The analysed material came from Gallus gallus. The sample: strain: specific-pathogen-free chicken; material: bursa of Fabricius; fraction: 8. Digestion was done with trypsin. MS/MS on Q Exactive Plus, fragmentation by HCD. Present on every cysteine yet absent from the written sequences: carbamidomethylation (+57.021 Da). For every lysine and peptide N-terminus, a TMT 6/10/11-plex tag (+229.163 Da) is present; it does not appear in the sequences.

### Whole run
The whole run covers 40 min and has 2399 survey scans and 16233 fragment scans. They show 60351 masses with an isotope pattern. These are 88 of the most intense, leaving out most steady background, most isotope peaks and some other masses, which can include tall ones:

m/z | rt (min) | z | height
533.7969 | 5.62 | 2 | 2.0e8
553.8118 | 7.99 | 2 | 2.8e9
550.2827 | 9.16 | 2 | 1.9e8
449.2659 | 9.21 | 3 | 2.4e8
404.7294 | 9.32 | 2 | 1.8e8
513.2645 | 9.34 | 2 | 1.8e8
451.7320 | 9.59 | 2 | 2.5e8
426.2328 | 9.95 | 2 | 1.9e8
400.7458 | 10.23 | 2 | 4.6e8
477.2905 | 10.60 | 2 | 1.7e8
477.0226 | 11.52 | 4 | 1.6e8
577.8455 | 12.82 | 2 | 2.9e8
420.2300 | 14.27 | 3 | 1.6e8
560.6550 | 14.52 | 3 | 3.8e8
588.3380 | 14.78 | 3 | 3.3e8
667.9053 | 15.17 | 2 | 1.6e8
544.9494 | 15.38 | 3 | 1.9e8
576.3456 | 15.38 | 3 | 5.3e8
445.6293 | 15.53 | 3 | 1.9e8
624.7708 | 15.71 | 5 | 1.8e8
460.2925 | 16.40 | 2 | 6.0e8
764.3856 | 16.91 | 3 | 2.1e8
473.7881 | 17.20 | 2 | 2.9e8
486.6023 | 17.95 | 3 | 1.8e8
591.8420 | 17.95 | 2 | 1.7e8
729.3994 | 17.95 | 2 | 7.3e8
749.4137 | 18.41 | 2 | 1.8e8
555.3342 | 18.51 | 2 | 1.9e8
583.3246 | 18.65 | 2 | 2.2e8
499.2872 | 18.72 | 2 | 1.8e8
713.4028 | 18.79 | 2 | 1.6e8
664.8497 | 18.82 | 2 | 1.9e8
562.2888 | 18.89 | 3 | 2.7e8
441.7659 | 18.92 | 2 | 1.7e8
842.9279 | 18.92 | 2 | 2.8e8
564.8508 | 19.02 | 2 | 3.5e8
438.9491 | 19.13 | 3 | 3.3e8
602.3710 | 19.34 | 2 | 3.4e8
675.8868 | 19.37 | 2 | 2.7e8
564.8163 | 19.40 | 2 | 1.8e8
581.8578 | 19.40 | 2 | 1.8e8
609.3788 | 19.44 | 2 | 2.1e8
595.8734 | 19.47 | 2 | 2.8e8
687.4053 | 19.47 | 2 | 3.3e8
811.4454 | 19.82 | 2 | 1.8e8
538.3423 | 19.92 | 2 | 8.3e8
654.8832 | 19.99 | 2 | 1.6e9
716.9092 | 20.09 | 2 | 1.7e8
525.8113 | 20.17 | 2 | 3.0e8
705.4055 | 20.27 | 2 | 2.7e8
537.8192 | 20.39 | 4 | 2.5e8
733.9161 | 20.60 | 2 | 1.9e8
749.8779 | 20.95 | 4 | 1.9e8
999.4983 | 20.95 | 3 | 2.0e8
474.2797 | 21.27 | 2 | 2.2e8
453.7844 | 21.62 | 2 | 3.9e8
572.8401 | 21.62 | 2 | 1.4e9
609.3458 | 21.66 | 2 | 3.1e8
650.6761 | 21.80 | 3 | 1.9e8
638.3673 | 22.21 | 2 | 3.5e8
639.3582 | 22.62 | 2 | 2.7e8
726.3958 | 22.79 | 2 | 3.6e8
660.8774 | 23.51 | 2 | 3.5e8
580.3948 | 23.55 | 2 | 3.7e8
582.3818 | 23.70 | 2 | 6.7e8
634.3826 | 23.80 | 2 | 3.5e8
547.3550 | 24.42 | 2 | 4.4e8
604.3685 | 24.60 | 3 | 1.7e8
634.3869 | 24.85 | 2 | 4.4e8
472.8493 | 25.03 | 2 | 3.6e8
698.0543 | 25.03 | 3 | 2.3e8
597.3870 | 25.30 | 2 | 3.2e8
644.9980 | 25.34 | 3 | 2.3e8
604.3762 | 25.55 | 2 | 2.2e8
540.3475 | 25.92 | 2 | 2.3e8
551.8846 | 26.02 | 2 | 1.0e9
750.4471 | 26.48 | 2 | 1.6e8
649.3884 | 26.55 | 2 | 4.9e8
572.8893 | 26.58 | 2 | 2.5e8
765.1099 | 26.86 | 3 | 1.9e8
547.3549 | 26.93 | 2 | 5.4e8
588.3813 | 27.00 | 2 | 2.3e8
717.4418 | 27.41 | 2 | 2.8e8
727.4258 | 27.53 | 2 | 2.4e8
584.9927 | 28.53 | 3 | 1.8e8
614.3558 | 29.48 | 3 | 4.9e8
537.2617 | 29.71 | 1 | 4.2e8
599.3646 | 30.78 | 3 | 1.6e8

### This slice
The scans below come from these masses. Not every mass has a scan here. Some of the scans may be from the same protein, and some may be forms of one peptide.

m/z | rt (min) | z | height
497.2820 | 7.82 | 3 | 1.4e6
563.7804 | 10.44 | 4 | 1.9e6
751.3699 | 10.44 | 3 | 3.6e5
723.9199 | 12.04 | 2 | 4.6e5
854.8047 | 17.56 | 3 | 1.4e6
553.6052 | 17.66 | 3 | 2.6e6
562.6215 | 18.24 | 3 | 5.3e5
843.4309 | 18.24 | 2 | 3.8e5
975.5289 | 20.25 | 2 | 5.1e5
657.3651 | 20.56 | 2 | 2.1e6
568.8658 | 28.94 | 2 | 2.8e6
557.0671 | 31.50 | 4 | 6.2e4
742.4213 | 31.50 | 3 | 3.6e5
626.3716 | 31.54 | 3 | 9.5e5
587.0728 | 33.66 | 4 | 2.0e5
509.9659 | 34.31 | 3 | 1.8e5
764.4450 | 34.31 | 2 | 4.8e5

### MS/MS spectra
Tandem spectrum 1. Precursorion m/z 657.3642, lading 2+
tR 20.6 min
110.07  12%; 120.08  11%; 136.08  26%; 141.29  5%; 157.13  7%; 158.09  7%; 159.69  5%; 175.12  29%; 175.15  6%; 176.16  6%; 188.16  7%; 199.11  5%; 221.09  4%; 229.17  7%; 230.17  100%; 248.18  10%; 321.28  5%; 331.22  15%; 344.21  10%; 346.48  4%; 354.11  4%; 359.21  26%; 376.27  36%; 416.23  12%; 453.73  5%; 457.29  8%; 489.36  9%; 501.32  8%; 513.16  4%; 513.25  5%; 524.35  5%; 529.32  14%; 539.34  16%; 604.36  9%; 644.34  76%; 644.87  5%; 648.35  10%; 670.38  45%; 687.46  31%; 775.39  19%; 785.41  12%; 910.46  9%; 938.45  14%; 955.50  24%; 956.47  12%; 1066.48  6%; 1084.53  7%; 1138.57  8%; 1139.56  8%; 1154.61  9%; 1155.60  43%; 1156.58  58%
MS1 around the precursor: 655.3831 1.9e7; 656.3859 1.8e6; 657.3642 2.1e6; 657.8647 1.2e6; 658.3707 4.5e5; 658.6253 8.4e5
Fragment annotation: y1+ at 376.27, y2+ at 539.34, y3+ at 670.38, y4+ at 785.41, y6+ at 955.50, b1+ at 359.21, b2+ at 416.23, b3+ at 529.32, b4+ at 644.34, b5+ at 775.39, b6+ at 938.45, a1+ at 331.22, a3+ at 501.32, p-H2O++ at 648.35, Imm-Y at 136.08, whole tag at 230.17
Best match: EGLDMYK - 0.99

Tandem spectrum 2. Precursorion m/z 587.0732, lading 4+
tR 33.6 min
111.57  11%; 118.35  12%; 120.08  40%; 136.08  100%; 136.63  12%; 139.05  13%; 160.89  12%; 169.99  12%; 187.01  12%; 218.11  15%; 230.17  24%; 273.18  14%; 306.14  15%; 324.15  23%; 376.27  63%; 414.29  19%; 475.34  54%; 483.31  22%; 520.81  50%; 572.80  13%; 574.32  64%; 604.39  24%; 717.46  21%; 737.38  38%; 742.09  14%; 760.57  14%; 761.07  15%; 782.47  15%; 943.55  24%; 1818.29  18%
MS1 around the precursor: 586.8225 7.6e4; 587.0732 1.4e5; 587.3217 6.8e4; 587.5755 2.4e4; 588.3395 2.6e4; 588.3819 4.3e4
Fragment annotation: none
Best match: no reliable match

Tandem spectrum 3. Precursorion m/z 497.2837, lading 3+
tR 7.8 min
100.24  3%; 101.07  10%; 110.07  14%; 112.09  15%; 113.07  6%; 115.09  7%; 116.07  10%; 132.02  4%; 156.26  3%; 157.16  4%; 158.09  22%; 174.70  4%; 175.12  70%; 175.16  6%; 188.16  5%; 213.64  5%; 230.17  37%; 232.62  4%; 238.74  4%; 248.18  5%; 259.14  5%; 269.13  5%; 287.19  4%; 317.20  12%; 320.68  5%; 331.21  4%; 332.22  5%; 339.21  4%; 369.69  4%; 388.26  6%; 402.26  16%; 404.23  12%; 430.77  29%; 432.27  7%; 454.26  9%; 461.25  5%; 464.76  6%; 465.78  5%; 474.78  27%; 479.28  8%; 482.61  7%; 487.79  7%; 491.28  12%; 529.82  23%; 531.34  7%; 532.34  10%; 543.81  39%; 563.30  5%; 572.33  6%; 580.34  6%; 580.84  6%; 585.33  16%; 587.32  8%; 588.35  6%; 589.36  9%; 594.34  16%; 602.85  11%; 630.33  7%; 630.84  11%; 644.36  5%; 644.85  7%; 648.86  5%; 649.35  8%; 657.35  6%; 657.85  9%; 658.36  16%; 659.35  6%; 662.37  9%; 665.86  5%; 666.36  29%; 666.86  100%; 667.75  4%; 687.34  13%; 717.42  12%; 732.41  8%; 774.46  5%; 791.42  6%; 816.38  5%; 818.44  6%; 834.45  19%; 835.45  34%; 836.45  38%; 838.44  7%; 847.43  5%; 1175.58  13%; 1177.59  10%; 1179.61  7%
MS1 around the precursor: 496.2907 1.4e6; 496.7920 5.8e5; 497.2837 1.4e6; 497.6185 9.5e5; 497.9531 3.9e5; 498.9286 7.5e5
Fragment annotation: y1+ at 175.12, y3+ at 404.23, y5+ at 630.33, y6+ at 687.34, y7+ at 816.38, y8++ at 587.32, b1+ at 317.20, b3++ at 402.26, b4++ at 430.77, b6++ at 543.81, b7++ at 594.34, b8++ at 658.36, y1-NH3+ at 158.09, b7-H2O++ at 585.33, b8-H2O++ at 649.35, p-H2O+++ at 491.28, Imm-Q at 101.07, Imm-R-NH3 at 112.09, whole tag at 230.17
Best match: SKEGPETQR - 0.99

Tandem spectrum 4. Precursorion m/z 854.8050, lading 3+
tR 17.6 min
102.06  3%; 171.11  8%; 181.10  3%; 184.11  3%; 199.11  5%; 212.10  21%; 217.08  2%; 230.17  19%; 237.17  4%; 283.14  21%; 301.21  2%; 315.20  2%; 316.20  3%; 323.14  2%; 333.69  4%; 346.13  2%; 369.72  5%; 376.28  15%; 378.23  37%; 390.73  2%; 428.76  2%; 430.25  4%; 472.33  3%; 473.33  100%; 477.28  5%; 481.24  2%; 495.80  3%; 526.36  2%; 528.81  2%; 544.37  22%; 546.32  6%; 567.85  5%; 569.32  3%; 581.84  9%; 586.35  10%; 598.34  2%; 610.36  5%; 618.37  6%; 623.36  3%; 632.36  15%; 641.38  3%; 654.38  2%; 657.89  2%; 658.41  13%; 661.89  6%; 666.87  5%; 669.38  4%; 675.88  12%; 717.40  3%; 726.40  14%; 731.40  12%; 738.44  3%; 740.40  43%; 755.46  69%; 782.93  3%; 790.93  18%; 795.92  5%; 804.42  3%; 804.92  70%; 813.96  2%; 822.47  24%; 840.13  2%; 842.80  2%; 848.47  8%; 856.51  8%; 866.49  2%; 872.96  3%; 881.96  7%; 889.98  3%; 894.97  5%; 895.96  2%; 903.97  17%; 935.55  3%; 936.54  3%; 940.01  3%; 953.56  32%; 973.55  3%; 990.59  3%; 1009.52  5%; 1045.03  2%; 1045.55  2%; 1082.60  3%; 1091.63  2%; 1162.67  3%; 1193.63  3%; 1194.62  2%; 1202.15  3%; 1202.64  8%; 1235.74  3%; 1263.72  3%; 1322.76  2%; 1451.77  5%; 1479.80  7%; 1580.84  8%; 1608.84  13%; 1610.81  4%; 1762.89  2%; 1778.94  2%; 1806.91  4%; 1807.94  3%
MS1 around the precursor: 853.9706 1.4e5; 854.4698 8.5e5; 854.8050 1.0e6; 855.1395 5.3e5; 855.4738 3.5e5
Fragment annotation: none
Best match: not identified

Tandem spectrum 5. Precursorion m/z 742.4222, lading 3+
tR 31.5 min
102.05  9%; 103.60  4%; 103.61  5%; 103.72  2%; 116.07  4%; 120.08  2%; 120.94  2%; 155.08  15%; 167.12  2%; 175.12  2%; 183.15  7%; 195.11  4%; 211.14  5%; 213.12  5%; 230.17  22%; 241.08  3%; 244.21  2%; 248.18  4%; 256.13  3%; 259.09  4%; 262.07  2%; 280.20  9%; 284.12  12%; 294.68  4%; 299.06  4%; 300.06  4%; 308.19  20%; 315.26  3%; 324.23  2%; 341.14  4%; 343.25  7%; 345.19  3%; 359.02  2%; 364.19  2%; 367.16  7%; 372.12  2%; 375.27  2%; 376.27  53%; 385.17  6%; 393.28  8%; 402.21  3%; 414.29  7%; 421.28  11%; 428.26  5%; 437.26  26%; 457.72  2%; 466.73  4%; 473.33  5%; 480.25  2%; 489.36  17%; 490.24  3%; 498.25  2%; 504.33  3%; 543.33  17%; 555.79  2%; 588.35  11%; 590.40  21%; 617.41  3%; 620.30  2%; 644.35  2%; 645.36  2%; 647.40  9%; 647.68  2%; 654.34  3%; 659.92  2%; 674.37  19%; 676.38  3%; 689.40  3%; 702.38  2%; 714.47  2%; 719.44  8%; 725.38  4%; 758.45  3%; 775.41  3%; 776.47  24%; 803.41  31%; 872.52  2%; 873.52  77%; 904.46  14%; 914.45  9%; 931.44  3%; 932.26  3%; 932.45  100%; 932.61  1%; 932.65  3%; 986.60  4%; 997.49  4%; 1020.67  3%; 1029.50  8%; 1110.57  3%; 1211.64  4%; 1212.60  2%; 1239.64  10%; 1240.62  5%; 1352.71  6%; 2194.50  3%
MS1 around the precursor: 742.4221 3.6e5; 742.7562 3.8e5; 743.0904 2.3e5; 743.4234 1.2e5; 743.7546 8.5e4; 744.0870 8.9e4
Fragment annotation: y1+ at 376.27, y2+ at 489.36, y3+ at 590.40, y4+ at 719.44, y5+ at 776.47, y6+ at 873.52, y6++ at 437.26, y7+ at 986.60, y10++ at 647.40, b1+ at 343.25, b2+ at 414.29, b3+ at 543.33, b4+ at 674.37, b5+ at 803.41, b6+ at 932.45, b7+ at 1029.50, b9+ at 1239.64, y5-H2O+ at 758.45, y6-H2O++ at 428.26, b6-H2O+ at 914.45, a1+ at 315.26, a6+ at 904.46, a9+ at 1211.64, internal-PG at 155.08, internal-PP-CO at 167.12, internal-PL-CO at 183.15, internal-PP at 195.11, internal-PL at 211.14, internal-EE-H2O at 241.08, internal-EE at 259.09, internal-PGE at 284.12, internal-PPL at 308.19, internal-PLL at 324.23, internal-PPLL at 421.28, internal-PGETI at 498.25, Imm-E at 102.05, whole tag at 230.17
Best match: LAEMEEPPLLPGETIK - 0.99

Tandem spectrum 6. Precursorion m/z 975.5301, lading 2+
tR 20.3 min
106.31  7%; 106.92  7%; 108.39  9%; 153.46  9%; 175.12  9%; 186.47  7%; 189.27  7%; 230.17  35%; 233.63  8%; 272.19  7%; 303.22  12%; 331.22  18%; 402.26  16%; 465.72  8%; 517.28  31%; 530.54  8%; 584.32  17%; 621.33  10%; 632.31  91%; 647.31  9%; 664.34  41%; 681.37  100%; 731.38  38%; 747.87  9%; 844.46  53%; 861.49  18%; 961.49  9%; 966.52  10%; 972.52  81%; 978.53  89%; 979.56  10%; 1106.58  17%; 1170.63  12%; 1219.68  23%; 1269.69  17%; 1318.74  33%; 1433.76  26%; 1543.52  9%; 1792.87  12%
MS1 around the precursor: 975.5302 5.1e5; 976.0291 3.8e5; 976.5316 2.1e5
Fragment annotation: y1+ at 175.12, y5+ at 584.32, y6+ at 681.37, y9+ at 978.53, y11+ at 1219.68, y12+ at 1318.74, y13+ at 1433.76, b1+ at 331.22, b2+ at 402.26, b3+ at 517.28, b4+ at 632.31, b5+ at 731.38, b6+ at 844.46, b7+ at 972.52, b9+ at 1170.63, b10+ at 1269.69, y6-NH3+ at 664.34, a1+ at 303.22, p-H2O++ at 966.52, whole tag at 230.17
Best match: TADDVLQPTVPPPSQR - 0.99

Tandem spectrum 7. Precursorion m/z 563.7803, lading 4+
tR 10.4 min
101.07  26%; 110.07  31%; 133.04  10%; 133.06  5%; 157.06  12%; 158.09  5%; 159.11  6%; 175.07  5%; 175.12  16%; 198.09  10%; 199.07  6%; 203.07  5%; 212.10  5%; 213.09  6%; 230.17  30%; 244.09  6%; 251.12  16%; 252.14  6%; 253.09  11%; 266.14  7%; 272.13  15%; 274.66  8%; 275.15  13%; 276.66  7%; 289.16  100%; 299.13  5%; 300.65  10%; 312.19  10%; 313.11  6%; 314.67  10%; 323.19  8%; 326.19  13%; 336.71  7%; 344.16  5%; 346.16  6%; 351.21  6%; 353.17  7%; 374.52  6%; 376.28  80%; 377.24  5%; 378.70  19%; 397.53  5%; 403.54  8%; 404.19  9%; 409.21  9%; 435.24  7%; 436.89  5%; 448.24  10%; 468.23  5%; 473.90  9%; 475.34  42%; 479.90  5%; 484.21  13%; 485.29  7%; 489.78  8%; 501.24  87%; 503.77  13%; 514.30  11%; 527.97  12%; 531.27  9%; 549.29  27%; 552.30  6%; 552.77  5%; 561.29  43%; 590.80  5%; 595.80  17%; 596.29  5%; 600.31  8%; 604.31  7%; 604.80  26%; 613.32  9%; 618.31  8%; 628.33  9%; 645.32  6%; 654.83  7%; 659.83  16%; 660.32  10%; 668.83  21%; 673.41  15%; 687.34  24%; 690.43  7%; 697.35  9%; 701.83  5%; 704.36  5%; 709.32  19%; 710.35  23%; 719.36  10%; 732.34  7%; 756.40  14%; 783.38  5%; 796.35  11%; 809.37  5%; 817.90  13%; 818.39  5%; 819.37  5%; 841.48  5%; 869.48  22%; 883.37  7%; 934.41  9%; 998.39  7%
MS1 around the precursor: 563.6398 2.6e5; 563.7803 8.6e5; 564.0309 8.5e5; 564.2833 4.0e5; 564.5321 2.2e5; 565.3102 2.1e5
Fragment annotation: y1+ at 175.12, y2+ at 289.16, y3+ at 404.19, y4+ at 501.24, y4++ at 251.12, y5+ at 600.31, y6+ at 687.34, b1+ at 377.24, b2+ at 514.30, b3+ at 628.33, b3++ at 314.67, b4+ at 756.40, b4++ at 378.70, b5+ at 869.48, b5++ at 435.24, b6++ at 503.77, b7++ at 561.29, b7+++ at 374.52, b8++ at 604.80, b8+++ at 403.54, b9++ at 668.83, b10++ at 719.36, b10+++ at 479.90, b11++ at 783.38, y1-NH3+ at 158.09, y2-NH3+ at 272.13, y4-NH3+ at 484.21, b7-NH3++ at 552.77, b8-H2O++ at 595.80, b8-NH3++ at 596.29, b9-H2O++ at 659.83, b9-NH3++ at 660.32, b10-H2O++ at 710.35, b12-H2O++ at 817.90, b12-NH3++ at 818.39, internal-DS-CO at 175.07, internal-DS at 203.07, internal-PD at 213.09, internal-HD at 253.09, Imm-Q at 101.07, Imm-H at 110.07, whole tag at 230.17
Best match: FHNQLHDSQTQSVPDNR - 0.99
Probably mixed in: M(+15.99)ATCSSDQSVK (3+, m/z 563.28): y1+ at 376.28, b2+ at 448.24, y2+ at 475.34, b3+ at 549.29, y4+ at 690.43, b4+ at 709.32, b5+ at 796.35

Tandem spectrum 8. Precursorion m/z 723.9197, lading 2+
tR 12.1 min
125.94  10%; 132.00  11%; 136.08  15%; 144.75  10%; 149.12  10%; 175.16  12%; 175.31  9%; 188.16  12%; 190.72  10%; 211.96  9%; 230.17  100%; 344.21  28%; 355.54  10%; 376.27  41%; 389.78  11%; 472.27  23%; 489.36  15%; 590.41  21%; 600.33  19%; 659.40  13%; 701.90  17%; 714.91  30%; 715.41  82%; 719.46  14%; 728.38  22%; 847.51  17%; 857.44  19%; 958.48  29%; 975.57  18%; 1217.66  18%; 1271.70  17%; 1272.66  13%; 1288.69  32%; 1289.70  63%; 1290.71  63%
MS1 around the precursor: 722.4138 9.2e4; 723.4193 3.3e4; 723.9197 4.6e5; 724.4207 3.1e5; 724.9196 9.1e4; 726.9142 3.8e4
Fragment annotation: y1+ at 376.27, y2+ at 489.36, y3+ at 590.41, y4+ at 719.46, y5+ at 847.51, y6+ at 975.57, b1+ at 344.21, b2+ at 472.27, b3+ at 600.33, b4+ at 728.38, b5+ at 857.44, b6+ at 958.48, p-H2O++ at 714.91, p-NH3++ at 715.41, whole tag at 230.17
Best match: NQQQETLK - 0.99

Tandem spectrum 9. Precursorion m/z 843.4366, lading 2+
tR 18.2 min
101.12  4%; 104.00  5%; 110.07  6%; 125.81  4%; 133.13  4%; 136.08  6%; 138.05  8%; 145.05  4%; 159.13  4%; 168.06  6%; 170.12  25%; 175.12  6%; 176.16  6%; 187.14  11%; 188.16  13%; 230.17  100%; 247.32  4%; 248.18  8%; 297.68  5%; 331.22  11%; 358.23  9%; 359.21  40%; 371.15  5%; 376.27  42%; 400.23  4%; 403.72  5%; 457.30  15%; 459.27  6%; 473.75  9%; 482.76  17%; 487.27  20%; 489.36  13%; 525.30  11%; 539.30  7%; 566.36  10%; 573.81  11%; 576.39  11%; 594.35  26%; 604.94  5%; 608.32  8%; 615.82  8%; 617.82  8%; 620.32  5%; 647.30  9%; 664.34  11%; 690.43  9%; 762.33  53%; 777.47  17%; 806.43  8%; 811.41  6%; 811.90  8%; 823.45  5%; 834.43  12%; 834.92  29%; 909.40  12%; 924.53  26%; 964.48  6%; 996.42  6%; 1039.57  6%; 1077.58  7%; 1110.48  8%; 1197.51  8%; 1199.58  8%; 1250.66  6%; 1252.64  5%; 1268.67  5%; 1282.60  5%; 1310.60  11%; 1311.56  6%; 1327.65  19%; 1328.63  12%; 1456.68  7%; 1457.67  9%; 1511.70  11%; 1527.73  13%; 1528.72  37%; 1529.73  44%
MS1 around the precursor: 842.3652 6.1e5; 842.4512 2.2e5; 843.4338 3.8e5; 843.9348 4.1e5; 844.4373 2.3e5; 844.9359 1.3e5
Fragment annotation: y1+ at 376.27, y2+ at 489.36, y3+ at 576.39, y4+ at 690.43, y5+ at 777.47, y6+ at 924.53, y7+ at 1039.57, y8+ at 1199.58, y9+ at 1327.65, y9++ at 664.34, b1+ at 359.21, b2+ at 487.27, b3+ at 647.30, b4+ at 762.33, b5+ at 909.40, b6+ at 996.42, b7+ at 1110.48, b8+ at 1197.51, b9+ at 1310.60, a1+ at 331.22, a2+ at 459.27, a9+ at 1282.60, p-H2O++ at 834.43, p-NH3++ at 834.92, whole tag at 230.17
Best match: EQCDFSNSLK - 0.90

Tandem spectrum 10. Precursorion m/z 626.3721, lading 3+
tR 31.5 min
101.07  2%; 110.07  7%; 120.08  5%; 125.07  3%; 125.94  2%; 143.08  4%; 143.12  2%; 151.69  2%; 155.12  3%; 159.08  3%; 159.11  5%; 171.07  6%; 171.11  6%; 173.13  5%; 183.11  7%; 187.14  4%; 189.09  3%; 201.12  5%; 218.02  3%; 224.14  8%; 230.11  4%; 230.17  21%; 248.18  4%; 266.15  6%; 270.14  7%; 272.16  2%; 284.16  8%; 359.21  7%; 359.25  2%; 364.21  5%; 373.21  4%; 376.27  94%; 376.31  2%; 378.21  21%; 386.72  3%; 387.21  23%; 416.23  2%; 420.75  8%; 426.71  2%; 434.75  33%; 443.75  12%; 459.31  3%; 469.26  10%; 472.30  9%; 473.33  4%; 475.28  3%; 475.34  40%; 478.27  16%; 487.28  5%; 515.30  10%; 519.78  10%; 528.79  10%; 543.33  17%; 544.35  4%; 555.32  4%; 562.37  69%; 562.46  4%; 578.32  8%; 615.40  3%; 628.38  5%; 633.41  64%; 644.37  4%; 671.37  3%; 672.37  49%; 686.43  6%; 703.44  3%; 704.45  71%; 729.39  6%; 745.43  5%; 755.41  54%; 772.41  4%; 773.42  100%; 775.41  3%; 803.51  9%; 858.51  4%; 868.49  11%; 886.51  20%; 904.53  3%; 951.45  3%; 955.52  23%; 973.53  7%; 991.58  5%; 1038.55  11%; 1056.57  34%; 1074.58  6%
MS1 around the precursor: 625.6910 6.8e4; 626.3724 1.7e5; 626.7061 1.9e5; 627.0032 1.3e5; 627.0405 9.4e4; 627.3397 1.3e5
Fragment annotation: y1+ at 376.27, y2+ at 475.34, y3+ at 562.37, y4+ at 633.41, y5+ at 704.45, y6+ at 803.51, y8+ at 991.58, b1+ at 359.21, b2+ at 472.30, b3+ at 543.33, b4+ at 672.37, b5+ at 773.42, b6+ at 886.51, b7+ at 973.53, b8+ at 1074.58, y1-NH3+ at 359.25, y4-H2O+ at 615.40, y5-H2O+ at 686.43, b5-H2O+ at 755.41, b6-H2O+ at 868.49, b7-H2O+ at 955.52, b8-H2O+ at 1056.57, a5+ at 745.43, internal-AA at 143.08, internal-VA-CO at 143.12, internal-AS at 159.08, internal-ST-H2O at 171.07, internal-VA at 171.11, internal-IS-CO at 173.13, internal-IS-H2O at 183.11, internal-ST at 189.09, internal-IS at 201.12, internal-AAS at 230.11, internal-TVA at 272.16, whole tag at 230.17
Best match: ELAETISTVAASVK - 0.99

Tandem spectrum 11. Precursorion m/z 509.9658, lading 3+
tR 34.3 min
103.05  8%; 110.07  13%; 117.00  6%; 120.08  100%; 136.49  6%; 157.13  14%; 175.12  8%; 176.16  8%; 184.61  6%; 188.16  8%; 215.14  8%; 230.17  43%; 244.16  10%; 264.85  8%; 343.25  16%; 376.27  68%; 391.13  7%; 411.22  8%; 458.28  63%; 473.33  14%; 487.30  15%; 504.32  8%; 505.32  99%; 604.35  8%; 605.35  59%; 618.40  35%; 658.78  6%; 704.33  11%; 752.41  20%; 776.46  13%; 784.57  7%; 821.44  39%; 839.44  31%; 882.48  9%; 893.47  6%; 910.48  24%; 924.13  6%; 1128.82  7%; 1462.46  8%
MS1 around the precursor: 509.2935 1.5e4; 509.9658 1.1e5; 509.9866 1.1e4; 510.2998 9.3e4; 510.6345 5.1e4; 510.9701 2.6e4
Fragment annotation: y1+ at 376.27, y2+ at 505.32, y3+ at 618.40, y5+ at 776.46, b1+ at 343.25, b2+ at 458.28, b3+ at 605.35, b4+ at 752.41, b5+ at 839.44, b6+ at 910.48, y2-H2O+ at 487.30, y2-H2O++ at 244.16, b5-H2O+ at 821.44, a6+ at 882.48, Imm-F at 120.08, whole tag at 230.17
Best match: IDFFSALEK - 0.99

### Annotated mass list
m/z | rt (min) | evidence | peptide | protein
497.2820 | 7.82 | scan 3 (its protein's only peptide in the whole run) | SKEGPETQR | CCDC50 (rests on one peptide)
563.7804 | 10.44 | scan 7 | FHNQLHDSQTQSVPDNR | PCM1
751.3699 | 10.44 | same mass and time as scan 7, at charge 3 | FHNQLHDSQTQSVPDNR | PCM1
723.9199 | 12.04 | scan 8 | NQQQETLK | RB1CC1
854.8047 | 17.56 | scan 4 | unlabelled | -
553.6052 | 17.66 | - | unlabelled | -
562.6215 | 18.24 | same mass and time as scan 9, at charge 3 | EQCDFSNSLK | RB1CC1
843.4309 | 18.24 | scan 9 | EQCDFSNSLK | RB1CC1
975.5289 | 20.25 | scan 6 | TADDVLQPTVPPPSQR | PICALML
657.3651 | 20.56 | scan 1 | EGLDMYK | PICALML
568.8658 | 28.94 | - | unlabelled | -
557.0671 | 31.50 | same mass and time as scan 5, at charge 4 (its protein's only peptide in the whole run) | LAEMEEPPLLPGETIK | MTMR2 (rests on one peptide)
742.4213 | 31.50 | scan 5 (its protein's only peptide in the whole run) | LAEMEEPPLLPGETIK | MTMR2 (rests on one peptide)
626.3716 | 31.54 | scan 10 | ELAETISTVAASVK | PCM1
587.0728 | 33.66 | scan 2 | unlabelled | -
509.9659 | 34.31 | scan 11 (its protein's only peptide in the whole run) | IDFFSALEK | SSH2 (rests on one peptide)
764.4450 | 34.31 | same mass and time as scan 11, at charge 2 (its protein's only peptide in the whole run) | IDFFSALEK | SSH2 (rests on one peptide)

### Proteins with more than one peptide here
- Scans 1 and 6: 2 peptides of Phosphatidylinositol-binding clathrin assembly protein (PICALML, A0A8V0YM69). These scans cover residues 232-238 and 525-540 of its 675 residues.
- Scans 7 and 10: 2 peptides of Pericentriolar material 1 protein (PCM1, Q8AV28). These scans cover residues 260-276 and 762-775 of its 1904 residues.
- Scans 8 and 9: 2 peptides of RB1-inducible coiled-coil protein 1 (RB1CC1, E1C330). These scans cover residues 834-843 and 1088-1095 of its 1598 residues.